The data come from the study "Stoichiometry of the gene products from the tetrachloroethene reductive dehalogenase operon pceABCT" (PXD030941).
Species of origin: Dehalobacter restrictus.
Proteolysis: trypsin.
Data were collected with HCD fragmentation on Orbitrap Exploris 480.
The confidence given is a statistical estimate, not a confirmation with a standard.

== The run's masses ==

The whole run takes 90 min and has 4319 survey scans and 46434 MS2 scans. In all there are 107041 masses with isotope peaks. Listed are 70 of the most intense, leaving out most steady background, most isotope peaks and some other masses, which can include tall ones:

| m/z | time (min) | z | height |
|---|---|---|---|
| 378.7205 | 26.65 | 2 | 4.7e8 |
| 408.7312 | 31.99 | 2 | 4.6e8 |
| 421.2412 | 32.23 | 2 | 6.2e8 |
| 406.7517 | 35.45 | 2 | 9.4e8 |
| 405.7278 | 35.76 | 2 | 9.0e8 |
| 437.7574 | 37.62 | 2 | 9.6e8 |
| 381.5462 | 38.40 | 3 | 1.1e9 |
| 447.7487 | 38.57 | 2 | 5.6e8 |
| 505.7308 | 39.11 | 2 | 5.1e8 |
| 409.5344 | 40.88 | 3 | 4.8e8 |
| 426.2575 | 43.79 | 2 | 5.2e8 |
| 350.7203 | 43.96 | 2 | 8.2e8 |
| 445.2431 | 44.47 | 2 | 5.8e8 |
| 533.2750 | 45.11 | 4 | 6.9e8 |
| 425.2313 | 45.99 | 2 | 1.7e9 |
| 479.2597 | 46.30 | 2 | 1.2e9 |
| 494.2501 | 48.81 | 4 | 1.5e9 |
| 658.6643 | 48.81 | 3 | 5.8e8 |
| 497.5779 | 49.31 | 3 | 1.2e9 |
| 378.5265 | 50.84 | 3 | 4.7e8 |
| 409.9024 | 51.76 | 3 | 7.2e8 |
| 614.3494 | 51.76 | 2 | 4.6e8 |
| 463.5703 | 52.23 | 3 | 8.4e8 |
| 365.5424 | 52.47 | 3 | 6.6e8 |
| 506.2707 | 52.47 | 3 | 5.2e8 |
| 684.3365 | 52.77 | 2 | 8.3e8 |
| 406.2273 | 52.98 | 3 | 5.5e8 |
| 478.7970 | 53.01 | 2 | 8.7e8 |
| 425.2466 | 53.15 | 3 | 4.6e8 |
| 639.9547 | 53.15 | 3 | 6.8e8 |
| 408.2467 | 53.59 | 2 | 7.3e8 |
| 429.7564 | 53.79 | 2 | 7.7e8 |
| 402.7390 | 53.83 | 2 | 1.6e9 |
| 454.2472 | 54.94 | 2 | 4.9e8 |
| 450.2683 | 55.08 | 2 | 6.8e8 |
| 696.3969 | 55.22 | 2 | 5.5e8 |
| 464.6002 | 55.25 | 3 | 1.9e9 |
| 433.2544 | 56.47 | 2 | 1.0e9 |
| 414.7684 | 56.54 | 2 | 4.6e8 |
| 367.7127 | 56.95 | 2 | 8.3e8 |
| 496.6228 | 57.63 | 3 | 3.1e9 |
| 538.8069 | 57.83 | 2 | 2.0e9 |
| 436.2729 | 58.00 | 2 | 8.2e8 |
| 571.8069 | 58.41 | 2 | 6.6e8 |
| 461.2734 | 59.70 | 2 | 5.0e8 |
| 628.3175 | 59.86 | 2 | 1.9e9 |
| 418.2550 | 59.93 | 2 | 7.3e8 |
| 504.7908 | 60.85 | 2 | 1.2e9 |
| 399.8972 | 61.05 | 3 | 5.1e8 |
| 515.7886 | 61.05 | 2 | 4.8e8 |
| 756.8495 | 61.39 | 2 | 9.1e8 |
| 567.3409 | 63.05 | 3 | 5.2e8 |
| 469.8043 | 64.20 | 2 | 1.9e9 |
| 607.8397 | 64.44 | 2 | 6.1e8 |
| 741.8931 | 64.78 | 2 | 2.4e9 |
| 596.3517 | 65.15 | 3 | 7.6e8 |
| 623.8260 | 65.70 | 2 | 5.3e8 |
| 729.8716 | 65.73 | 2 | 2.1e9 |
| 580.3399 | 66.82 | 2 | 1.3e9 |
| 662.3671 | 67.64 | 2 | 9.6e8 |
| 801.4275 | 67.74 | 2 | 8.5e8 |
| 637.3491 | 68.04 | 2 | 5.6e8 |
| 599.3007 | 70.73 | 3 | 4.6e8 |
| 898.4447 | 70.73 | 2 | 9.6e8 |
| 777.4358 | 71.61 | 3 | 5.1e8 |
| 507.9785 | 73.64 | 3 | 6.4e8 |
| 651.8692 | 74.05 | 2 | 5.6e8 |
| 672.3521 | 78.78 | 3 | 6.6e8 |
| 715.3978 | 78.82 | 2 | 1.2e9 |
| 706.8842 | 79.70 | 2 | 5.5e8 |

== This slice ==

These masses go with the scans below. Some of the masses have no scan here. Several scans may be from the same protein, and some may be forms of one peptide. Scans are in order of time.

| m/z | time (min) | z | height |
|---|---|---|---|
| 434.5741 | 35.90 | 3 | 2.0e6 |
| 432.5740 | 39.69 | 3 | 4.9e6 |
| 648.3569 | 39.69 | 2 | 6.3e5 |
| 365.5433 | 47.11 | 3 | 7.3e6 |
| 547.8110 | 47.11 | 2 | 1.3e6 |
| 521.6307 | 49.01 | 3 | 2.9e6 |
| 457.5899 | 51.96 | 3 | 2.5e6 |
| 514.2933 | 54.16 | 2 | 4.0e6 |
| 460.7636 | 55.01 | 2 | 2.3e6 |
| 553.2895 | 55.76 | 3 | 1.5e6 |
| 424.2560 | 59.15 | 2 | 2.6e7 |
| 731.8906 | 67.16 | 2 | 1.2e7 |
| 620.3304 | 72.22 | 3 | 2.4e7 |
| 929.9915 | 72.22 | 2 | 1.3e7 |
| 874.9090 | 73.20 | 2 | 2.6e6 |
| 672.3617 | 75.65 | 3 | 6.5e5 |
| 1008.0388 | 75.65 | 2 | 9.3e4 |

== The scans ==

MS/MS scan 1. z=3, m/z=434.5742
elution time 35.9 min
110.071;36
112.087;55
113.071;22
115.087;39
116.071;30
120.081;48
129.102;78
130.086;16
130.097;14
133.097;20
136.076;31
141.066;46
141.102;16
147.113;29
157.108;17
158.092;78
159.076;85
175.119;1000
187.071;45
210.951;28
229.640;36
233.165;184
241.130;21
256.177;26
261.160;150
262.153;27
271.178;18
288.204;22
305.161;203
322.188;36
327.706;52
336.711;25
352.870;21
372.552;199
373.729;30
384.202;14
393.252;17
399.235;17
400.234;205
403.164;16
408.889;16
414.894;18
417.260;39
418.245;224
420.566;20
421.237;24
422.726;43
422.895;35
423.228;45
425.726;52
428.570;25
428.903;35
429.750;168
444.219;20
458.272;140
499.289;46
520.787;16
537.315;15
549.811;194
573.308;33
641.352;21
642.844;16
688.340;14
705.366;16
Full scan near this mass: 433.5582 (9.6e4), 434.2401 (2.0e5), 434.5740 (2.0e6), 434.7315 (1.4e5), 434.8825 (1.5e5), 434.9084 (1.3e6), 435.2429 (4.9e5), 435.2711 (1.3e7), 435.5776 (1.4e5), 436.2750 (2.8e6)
Matches:
1) GETRPFRPVSR - 99%
Fragment ions: imm. R-NH3 = 112.087 | imm. F = 120.081 | y(1)-H2O = 157.108 | y(1)-NH3 = 158.092 | a(2) = 159.076 | y(1) = 175.119 | b(2) = 187.071 | y(4)++ = 229.640 | y(2) = 262.153 | y(9)+++ = 372.552 | y(7)-NH3++ = 421.237 | b(7)++ = 422.726 | b(7)++ 13C = 423.228 | parent-H2O+++ = 428.570 | parent-NH3+++ = 428.903 | y(7)++ = 429.750 | b(4) = 444.219 | y(4) = 458.272 | y(8)-NH3++ = 499.289 | b(9)++ = 520.787 | y(9)-NH3++ = 549.811 | b(6) = 688.340

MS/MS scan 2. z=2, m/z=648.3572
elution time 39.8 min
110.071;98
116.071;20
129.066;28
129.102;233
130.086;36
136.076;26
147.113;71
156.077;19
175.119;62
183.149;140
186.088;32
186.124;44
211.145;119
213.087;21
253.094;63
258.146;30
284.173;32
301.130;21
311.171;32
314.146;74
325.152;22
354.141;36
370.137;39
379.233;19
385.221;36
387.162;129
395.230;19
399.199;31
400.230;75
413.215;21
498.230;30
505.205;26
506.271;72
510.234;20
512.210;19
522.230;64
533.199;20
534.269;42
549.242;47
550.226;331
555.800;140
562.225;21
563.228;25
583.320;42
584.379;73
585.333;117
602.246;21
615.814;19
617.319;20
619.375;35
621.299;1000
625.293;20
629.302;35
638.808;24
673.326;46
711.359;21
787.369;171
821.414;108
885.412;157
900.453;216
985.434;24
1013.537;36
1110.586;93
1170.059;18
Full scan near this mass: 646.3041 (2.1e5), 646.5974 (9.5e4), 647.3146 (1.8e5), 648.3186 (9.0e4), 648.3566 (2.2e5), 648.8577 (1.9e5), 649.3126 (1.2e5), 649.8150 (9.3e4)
Matches:
1) GKPIINSADAGPR - 99%
Fragment ions: y(1) = 175.119 | b(2) = 186.124 | b(4)-NH3 = 379.233 | y(4) = 400.230 | y(5)-NH3 = 498.230 | y(11)++ = 555.800 | y(7) = 673.326 | y(8) = 787.369 | y(9) = 900.453 | y(10) = 1013.537 | y(11) = 1110.586

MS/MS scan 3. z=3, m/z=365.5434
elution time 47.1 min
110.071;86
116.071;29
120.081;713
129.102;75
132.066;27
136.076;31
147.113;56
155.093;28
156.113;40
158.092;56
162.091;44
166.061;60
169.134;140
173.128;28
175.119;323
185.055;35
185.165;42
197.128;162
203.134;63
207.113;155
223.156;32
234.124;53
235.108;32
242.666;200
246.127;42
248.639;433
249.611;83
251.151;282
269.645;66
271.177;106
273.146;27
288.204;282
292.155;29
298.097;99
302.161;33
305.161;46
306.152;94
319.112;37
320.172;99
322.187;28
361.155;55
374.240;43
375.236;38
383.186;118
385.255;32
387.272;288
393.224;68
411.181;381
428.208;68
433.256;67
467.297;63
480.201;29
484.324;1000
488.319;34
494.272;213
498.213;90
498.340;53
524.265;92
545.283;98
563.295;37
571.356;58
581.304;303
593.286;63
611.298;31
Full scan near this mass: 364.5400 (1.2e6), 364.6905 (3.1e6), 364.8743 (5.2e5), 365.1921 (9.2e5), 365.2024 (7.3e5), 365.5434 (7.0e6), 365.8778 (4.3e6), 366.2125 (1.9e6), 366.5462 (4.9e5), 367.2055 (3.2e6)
Matches:
1) IHC(+57.02)ISPVIR - 99%
Fragment ions: imm. H = 110.071 | y(1)-NH3 = 158.092 | int PV-CO = 169.134 | y(1) = 175.119 | int PV = 197.128 | a(2) = 223.156 | y(4)++ = 242.666 | b(2) = 251.151 | y(2)-NH3 = 271.177 | y(2) = 288.204 | int HC(+57.02) = 298.097 | b(5)++ = 306.152 | int C(+57.02)IS = 361.155 | a(3) = 383.186 | y(3) = 387.272 | b(3) = 411.181 | y(4)-NH3 = 467.297 | y(4) = 484.324 | int HC(+57.02)IS = 498.213 | b(4) = 524.265 | y(5) = 571.356 | b(5)-H2O = 593.286 | b(5) = 611.298

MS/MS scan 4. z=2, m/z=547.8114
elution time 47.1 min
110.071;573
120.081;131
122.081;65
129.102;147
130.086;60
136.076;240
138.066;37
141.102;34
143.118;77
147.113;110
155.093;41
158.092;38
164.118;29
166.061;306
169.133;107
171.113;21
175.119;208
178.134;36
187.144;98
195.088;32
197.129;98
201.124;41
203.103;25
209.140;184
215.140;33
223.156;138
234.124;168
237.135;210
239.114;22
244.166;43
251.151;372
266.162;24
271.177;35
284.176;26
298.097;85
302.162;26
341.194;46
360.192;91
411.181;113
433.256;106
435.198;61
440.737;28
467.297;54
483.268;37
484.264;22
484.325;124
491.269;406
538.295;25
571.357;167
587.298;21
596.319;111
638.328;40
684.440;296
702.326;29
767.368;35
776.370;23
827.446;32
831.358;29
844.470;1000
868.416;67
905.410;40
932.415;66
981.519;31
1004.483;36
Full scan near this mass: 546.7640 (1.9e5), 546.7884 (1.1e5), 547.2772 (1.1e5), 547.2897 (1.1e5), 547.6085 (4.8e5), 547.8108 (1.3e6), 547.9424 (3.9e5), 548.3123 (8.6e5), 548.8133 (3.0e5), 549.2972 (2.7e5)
Same neutral mass as scan 3, at another charge and at about the same time. The peaks in common include scan 3's b(2), b(3), y(1), y(4) and y(5).
Matches:
1) IHC(+57.02)ISPVIR - 99%
Fragment ions: imm. H = 110.071 | y(1)-NH3 = 158.092 | int PV-CO = 169.133 | y(1) = 175.119 | int PV = 197.129 | int IS = 201.124 | a(2) = 223.156 | b(2) = 251.151 | y(2)-NH3 = 271.177 | int HC(+57.02) = 298.097 | b(3) = 411.181 | y(4)-NH3 = 467.297 | y(4) = 484.325 | y(8)++ = 491.269 | y(5) = 571.357 | y(6) = 684.440 | y(7)-NH3 = 827.446 | y(7) = 844.470
Probably mixed in: HVPVYITEDM(+15.99)VGHK (3+), giving y(1) = 147.113 | b(2) = 237.135 | y(3) = 341.194 | b(4) = 433.256 | y(5) = 587.298 | b(5) = 596.319 | y(6) = 702.326 | y(8) = 932.415

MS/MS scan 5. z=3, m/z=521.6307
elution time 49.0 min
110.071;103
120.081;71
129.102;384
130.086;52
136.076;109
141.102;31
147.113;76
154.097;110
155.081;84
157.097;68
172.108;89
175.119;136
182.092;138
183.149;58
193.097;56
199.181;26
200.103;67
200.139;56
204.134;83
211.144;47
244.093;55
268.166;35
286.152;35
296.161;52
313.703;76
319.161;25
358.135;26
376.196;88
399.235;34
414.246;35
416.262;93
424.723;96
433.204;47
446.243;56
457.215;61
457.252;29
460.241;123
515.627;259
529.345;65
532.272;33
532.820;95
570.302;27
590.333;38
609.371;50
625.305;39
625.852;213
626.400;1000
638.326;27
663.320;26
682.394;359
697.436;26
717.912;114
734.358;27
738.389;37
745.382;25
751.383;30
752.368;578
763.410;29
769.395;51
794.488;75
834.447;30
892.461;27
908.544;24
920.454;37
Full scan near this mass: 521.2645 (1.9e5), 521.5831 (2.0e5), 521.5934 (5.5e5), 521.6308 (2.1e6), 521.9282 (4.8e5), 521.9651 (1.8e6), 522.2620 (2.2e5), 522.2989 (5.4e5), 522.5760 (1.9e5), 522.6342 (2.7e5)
Matches:
1) QAIADRNPAPILQR - 99%
Fragment ions: a(2) = 172.108 | y(1) = 175.119 | b(2)-H2O = 182.092 | int PI-CO = 183.149 | b(2) = 200.103 | int PI = 211.144 | y(2)-NH3 = 286.152 | b(3)-NH3 = 296.161 | y(5)++ = 313.703 | b(7)-H2O++ = 376.196 | y(3)-NH3 = 399.235 | y(3) = 416.262 | b(8)-H2O++ = 424.723 | int ADRN = 457.215 | b(9)-H2O++ = 460.241 | parent-H2O+++ = 515.627 | y(4) = 529.345 | y(9)++ = 532.820 | y(10)++ = 590.333 | y(5)-NH3 = 609.371 | y(11)++ = 625.852 | y(5) = 626.400 | b(6)-NH3 = 638.326 | y(12)++ = 682.394 | y(6) = 697.436 | y(13)++ = 717.912 | b(7)-H2O = 751.383 | b(7)-NH3 = 752.368 | b(7) = 769.395 | y(7) = 794.488 | b(9)-NH3 = 920.454

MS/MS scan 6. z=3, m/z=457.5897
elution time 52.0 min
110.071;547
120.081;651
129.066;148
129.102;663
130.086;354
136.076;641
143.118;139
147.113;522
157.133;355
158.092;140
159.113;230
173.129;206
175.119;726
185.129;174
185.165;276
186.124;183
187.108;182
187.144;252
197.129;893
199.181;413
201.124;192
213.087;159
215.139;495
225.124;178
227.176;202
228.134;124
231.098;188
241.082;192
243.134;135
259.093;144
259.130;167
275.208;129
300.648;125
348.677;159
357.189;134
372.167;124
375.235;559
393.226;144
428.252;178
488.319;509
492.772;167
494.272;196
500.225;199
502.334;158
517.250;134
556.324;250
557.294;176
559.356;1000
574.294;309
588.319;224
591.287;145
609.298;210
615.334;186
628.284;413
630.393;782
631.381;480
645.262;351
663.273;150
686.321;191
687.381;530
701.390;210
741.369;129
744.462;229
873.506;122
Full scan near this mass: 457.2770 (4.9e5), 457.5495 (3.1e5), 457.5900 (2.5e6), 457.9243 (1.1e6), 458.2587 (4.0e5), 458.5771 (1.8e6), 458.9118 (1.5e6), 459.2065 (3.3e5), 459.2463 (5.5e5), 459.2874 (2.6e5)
Matches:
1) YAHQQLAALSIR - 99%
Fragment ions: imm. H = 110.071 | imm. Y = 136.076 | y(1)-NH3 = 158.092 | y(1) = 175.119 | b(3) = 372.167 | y(3) = 375.235 | y(4) = 488.319 | b(4) = 500.225 | y(5) = 559.356 | b(5) = 628.284 | y(6) = 630.393 | b(6) = 741.369
Probably mixed in: ELEEEIENLKK (3+), giving y(1) = 147.113 | b(2) = 243.134 | y(2) = 275.208 | y(4) = 502.334 | y(5) = 631.381 | y(6) = 744.462 | y(7) = 873.506

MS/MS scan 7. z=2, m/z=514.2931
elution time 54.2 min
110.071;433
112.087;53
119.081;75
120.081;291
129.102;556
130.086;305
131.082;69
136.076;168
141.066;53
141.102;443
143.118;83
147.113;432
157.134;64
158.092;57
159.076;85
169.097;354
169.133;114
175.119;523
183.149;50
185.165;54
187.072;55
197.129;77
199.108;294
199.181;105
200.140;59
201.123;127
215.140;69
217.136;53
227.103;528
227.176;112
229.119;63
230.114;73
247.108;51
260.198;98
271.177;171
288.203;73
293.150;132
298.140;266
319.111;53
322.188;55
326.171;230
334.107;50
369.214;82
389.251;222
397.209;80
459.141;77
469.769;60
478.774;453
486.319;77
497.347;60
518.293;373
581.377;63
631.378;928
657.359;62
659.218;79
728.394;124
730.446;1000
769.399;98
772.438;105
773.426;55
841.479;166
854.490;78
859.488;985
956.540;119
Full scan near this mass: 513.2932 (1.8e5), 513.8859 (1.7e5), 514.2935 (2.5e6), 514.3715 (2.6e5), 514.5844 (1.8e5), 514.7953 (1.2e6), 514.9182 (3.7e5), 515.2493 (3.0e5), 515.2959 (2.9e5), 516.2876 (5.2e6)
Matches:
1) APEVLETIR - 99%
Fragment ions: imm. R-NH3 = 112.087 | a(2) = 141.102 | y(1)-NH3 = 158.092 | b(2) = 169.097 | y(1) = 175.119 | int TI-H2O = 197.129 | int PE-CO = 199.108 | int EV-CO = 201.123 | int TI = 215.140 | int PE = 227.103 | int EV = 229.119 | y(2)-NH3 = 271.177 | y(2) = 288.203 | b(3) = 298.140 | int PEV = 326.171 | a(4) = 369.214 | y(3) = 389.251 | b(4) = 397.209 | y(8)-H2O++ = 469.769 | y(8)++ = 478.774 | y(4) = 518.293 | y(5) = 631.378 | y(6) = 730.446 | y(7)-H2O = 841.479 | y(7) = 859.488 | y(8) = 956.540

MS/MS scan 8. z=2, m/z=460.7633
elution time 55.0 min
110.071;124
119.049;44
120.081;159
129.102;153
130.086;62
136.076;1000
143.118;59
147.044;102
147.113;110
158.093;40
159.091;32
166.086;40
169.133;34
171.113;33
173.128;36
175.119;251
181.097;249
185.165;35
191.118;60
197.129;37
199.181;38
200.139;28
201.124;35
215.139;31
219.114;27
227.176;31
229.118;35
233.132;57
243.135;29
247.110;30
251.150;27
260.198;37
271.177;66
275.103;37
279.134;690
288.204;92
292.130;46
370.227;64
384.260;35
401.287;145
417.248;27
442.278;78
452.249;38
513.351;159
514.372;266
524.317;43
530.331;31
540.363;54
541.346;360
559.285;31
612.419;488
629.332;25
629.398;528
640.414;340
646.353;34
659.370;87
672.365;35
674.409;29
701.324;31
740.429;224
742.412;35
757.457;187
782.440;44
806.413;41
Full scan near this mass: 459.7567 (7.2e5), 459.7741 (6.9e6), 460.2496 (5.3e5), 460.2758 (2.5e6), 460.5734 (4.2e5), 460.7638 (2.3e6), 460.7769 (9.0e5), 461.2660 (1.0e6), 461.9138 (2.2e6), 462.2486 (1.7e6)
Matches:
1) YQDILLR - 99%
Fragment ions: imm. Y = 136.076 | y(1)-NH3 = 158.093 | y(1) = 175.119 | int IL-CO = 199.181 | int DI-CO = 201.124 | int IL = 227.176 | int DI = 229.118 | y(2)-NH3 = 271.177 | b(2)-NH3 = 275.103 | y(2) = 288.204 | b(2) = 292.130 | y(6)-H2O++ = 370.227 | y(3)-NH3 = 384.260 | y(3) = 401.287 | parent-NH3++ = 452.249 | y(4) = 514.372 | y(5) = 629.398 | y(6)-NH3 = 740.429 | y(6) = 757.457

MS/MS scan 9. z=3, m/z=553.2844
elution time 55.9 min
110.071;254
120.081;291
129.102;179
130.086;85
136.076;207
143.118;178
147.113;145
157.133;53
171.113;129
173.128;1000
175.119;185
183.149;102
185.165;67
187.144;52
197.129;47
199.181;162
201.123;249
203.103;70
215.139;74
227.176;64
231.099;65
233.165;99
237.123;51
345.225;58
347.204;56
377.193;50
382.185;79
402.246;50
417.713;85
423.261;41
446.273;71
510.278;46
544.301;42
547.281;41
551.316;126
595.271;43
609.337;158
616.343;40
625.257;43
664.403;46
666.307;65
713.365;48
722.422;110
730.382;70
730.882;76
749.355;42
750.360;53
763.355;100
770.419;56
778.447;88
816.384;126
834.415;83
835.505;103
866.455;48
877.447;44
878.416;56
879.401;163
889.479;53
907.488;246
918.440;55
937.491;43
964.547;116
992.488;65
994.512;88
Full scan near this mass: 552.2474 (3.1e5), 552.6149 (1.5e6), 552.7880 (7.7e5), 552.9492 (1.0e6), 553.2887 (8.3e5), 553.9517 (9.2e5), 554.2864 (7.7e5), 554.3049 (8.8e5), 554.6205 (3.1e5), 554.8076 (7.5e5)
Matches:
1) LFTYTLTPEDDGRK isolated at M+2 - 40%
Fragment ions: imm. F = 120.081 | y(1)-H2O = 129.102 | y(1)-NH3 = 130.086 | imm. Y = 136.076 | y(1) = 147.113 | a(2) = 233.165 | y(13)-NH3++ = 763.355 | y(7) = 816.384 | b(8) = 937.491

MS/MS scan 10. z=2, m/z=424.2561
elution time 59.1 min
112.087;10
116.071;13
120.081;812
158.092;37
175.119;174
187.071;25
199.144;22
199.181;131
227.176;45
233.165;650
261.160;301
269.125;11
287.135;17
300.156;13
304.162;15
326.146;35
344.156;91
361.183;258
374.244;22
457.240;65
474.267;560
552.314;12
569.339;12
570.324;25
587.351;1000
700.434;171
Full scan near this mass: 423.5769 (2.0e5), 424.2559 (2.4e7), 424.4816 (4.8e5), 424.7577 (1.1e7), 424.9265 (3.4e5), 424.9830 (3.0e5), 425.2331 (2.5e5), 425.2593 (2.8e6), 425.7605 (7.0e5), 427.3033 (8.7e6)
Matches:
1) FLIIGER - 99%
Fragment ions: imm. R-NH3 = 112.087 | imm. F = 120.081 | y(1)-NH3 = 158.092 | y(1) = 175.119 | int GE = 187.071 | int LI-CO = 199.181 | int LI = 227.176 | a(2) = 233.165 | b(2) = 261.160 | y(2)-NH3 = 287.135 | int IGE = 300.156 | y(2) = 304.162 | y(3)-NH3 = 344.156 | y(3) = 361.183 | b(3) = 374.244 | y(4)-NH3 = 457.240 | y(4) = 474.267 | y(5)-H2O = 569.339 | y(5)-NH3 = 570.324 | y(5) = 587.351 | y(6) = 700.434

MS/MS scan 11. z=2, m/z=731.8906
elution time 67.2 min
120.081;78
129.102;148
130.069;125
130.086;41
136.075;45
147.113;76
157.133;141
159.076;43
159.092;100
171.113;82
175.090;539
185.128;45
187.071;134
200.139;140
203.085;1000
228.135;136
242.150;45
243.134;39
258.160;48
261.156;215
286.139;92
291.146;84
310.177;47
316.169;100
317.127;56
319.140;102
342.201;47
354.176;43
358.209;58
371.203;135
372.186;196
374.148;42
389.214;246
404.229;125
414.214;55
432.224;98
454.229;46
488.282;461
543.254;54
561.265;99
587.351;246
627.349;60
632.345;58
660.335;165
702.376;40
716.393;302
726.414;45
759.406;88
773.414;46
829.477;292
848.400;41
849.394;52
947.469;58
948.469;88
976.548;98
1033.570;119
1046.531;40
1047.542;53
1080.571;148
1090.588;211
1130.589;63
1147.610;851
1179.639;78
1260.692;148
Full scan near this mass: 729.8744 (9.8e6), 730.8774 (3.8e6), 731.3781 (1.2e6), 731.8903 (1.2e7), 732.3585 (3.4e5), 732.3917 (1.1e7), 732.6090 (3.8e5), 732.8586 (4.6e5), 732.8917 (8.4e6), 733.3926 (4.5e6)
Matches:
1) MAIGGGFLEVVQNK - 99%
Fragment ions: imm. F = 120.081 | y(1)-H2O = 129.102 | y(1)-NH3 = 130.086 | y(1) = 147.113 | int AI-CO = 157.133 | int IG = 171.113 | a(2) = 175.090 | int AI = 185.128 | int VQ-CO = 200.139 | b(2) = 203.085 | int VQ = 228.135 | int AIG = 242.150 | int LE = 243.134 | y(2) = 261.156 | b(3) = 316.169 | int GGGF = 319.140 | int LEV = 342.201 | y(3)-H2O = 371.203 | y(3)-NH3 = 372.186 | y(3) = 389.214 | y(4) = 488.282 | y(5) = 587.351 | y(6) = 716.393 | y(7) = 829.477 | y(8) = 976.548 | y(9) = 1033.570 | y(10) = 1090.588 | y(11)-NH3 = 1130.589 | y(11) = 1147.610 | y(12) = 1260.692

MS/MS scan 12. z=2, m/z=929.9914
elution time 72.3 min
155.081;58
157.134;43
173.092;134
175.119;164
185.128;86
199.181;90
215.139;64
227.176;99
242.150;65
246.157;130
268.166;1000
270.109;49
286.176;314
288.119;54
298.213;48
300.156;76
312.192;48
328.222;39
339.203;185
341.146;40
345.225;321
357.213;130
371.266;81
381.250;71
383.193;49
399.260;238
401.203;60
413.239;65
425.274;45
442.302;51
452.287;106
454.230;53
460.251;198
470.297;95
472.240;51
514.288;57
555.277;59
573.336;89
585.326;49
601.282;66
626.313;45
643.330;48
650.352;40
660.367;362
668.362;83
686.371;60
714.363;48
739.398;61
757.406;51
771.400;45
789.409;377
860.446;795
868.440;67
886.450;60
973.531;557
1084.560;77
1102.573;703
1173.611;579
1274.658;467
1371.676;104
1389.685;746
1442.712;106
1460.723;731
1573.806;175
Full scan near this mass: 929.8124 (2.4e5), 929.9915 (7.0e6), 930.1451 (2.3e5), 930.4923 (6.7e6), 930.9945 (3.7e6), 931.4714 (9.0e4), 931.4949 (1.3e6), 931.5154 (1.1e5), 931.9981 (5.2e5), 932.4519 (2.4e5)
Matches:
1) ATILADTAELAESIDVAR - 99%
Fragment ions: b(2)-H2O = 155.081 | int LA-CO = 157.134 | b(2) = 173.092 | y(1) = 175.119 | int LA = 185.128 | int IL-CO = 199.181 | int TI = 215.139 | int IL = 227.176 | y(2) = 246.157 | b(3)-H2O = 268.166 | int ADT-H2O = 270.109 | b(3) = 286.176 | int ADT = 288.119 | int ILA = 298.213 | int LAD = 300.156 | int TIL = 328.222 | y(3) = 345.225 | a(4) = 371.266 | b(4)-H2O = 381.250 | b(4) = 399.260 | int LADT = 401.203 | int ILAD = 413.239 | a(5) = 442.302 | b(5)-H2O = 452.287 | y(4) = 460.251 | b(5) = 470.297 | y(5) = 573.336 | b(6) = 585.326 | y(6) = 660.367 | b(7)-H2O = 668.362 | b(7) = 686.371 | b(8)-H2O = 739.398 | b(8) = 757.406 | y(7)-H2O = 771.400 | y(7) = 789.409 | y(8) = 860.446 | b(9)-H2O = 868.440 | b(9) = 886.450 | y(9) = 973.531 | y(10)-H2O = 1084.560 | y(10) = 1102.573 | y(11) = 1173.611 | y(12) = 1274.658 | y(13)-H2O = 1371.676 | y(13) = 1389.685 | y(14)-H2O = 1442.712 | y(14) = 1460.723 | y(15) = 1573.806

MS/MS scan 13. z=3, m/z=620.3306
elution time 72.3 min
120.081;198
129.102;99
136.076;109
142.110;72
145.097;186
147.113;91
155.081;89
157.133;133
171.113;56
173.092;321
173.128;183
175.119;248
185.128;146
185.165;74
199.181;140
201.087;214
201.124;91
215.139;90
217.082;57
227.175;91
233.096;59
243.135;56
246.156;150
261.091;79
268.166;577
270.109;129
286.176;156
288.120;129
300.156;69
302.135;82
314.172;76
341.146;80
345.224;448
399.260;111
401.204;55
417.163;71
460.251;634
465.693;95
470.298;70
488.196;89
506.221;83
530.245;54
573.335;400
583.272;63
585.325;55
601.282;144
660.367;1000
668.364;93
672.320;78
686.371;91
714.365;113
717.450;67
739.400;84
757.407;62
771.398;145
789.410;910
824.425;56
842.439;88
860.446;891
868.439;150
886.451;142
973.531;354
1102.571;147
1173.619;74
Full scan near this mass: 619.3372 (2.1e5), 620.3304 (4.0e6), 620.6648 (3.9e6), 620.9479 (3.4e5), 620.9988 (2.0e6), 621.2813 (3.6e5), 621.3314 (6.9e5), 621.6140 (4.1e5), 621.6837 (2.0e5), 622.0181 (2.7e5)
Same neutral mass as scan 12, at another charge and at about the same time. Shared peaks include scan 12's y(4), y(5), y(6), y(7), y(8), y(9), y(10) and y(11).
Matches:
1) ATILADTAELAESIDVAR - 99%
Fragment ions: a(2) = 145.097 | b(2)-H2O = 155.081 | int LA-CO = 157.133 | int VA = 171.113 | b(2) = 173.092 | int SI-CO = 173.128 | y(1) = 175.119 | int LA = 185.128 | int IL-CO = 199.181 | int AE = 201.087 | int SI = 201.124 | int TI = 215.139 | int DT = 217.082 | int IL = 227.175 | int EL = 243.135 | y(2) = 246.156 | b(3)-H2O = 268.166 | int ADT-H2O = 270.109 | b(3) = 286.176 | int ADT = 288.120 | int LAD = 300.156 | int TAE = 302.135 | int AEL = 314.172 | y(3) = 345.224 | b(4) = 399.260 | int LADT = 401.204 | int DTAE = 417.163 | y(4) = 460.251 | b(5) = 470.298 | y(5) = 573.335 | b(6) = 585.325 | y(6) = 660.367 | b(7)-H2O = 668.364 | b(7) = 686.371 | b(8)-H2O = 739.400 | b(8) = 757.407 | y(7)-H2O = 771.398 | y(7) = 789.410 | y(8)-H2O = 842.439 | y(8) = 860.446 | b(9)-H2O = 868.439 | b(9) = 886.451 | y(9) = 973.531 | y(10) = 1102.571 | y(11) = 1173.619

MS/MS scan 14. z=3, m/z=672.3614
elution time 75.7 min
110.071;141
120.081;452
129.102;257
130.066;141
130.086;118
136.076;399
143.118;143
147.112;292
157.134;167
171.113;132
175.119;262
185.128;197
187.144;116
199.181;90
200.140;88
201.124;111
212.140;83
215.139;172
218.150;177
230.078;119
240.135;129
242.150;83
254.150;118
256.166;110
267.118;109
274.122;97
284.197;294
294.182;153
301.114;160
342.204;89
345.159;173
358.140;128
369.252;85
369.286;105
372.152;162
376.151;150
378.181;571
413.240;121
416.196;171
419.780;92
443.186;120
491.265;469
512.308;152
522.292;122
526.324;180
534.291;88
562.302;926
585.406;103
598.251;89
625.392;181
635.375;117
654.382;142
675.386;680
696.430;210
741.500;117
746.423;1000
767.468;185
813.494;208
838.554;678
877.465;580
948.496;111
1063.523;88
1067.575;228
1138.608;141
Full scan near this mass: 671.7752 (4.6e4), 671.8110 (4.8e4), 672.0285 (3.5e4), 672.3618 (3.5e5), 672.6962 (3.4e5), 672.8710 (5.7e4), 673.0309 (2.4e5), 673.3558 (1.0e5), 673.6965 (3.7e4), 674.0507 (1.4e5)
Matches:
1) LGLLEVAAANDAMAIALC(+57.02)AK - 99%
Fragment ions: y(1)-H2O = 129.102 | y(1)-NH3 = 130.086 | a(2) = 143.118 | y(1) = 147.112 | int AI-CO = 157.134 | b(2) = 171.113 | int AI = 185.128 | y(2)-H2O = 200.140 | y(2)-NH3 = 201.124 | y(2) = 218.150 | int ND = 230.078 | int VAA = 242.150 | int AIA = 256.166 | int LC(+57.02) = 274.122 | b(3) = 284.197 | int AND = 301.114 | int LEV = 342.204 | int ALC(+57.02) = 345.159 | int AIAL = 369.252 | int AAND = 372.152 | y(3) = 378.181 | int GLLE = 413.240 | int ALC(+57.02)A = 416.196 | y(4) = 491.265 | b(5) = 526.324 | y(5) = 562.302 | b(6) = 625.392 | y(6) = 675.386 | b(7) = 696.430 | y(7) = 746.423 | b(8) = 767.468 | y(8) = 877.465 | y(9) = 948.496 | y(10) = 1063.523 | b(11) = 1067.575 | b(12) = 1138.608

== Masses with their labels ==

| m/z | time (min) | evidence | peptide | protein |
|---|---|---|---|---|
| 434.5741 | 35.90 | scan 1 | GETRPFRPVSR | Pseudouridine synthase (A0A857DL21) |
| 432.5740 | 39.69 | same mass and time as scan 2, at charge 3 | GKPIINSADAGPR | Carbon monoxide dehydrogenase (A0A857DEU4) |
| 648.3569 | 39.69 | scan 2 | GKPIINSADAGPR | Carbon monoxide dehydrogenase (A0A857DEU4) |
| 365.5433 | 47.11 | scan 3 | IHC(+57.02)ISPVIR | Carbon monoxide dehydrogenase (A0A857DEU4) |
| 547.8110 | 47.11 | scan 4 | IHC(+57.02)ISPVIR | Carbon monoxide dehydrogenase (A0A857DEU4) |
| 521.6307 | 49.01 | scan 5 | QAIADRNPAPILQR | Carbon monoxide dehydrogenase (A0A857DEU4) |
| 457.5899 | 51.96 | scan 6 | YAHQQLAALSIR | Pseudouridine synthase (A0A857DL21) |
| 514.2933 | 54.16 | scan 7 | APEVLETIR | Carbon monoxide dehydrogenase (A0A857DEU4) |
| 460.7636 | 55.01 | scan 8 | YQDILLR | Pseudouridine synthase (A0A857DL21) |
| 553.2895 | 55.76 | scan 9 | LFTYTLTPEDDGRK isolated at M+2 (only a guess) | Pseudouridine synthase (A0A857DL21), if the peptide is right |
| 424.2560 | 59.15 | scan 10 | FLIIGER | Carbon monoxide dehydrogenase (A0A857DEU4) |
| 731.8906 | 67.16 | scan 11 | MAIGGGFLEVVQNK | atpC |
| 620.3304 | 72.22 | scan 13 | ATILADTAELAESIDVAR | atpC |
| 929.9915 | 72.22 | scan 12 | ATILADTAELAESIDVAR | atpC |
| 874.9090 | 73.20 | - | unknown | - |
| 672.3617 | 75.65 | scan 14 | LGLLEVAAANDAMAIALC(+57.02)AK | Carbon monoxide dehydrogenase (A0A857DEU4) |
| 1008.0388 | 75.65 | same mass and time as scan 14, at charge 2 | LGLLEVAAANDAMAIALC(+57.02)AK | Carbon monoxide dehydrogenase (A0A857DEU4) |

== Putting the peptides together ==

- Scans 1, 6 and 8: 3 peptides of Pseudouridine synthase (GQ588_09360, A0A857DL21). These scans cover residues 20-26, 125-135 and 151-162 of its 298 residues. Scan 9 may belong here too.
- Scans 2, 3, 4, 5, 7, 10 and 14: 6 peptides of Carbon monoxide dehydrogenase (GQ588_00915, A0A857DEU4). These scans cover residues 4-33, 98-130 and 177-185 of its 261 residues.
- Scans 11, 12 and 13: 2 peptides of ATP synthase epsilon chain (atpC, A0A857DL84). These scans cover residues 62-93 of its 133 residues.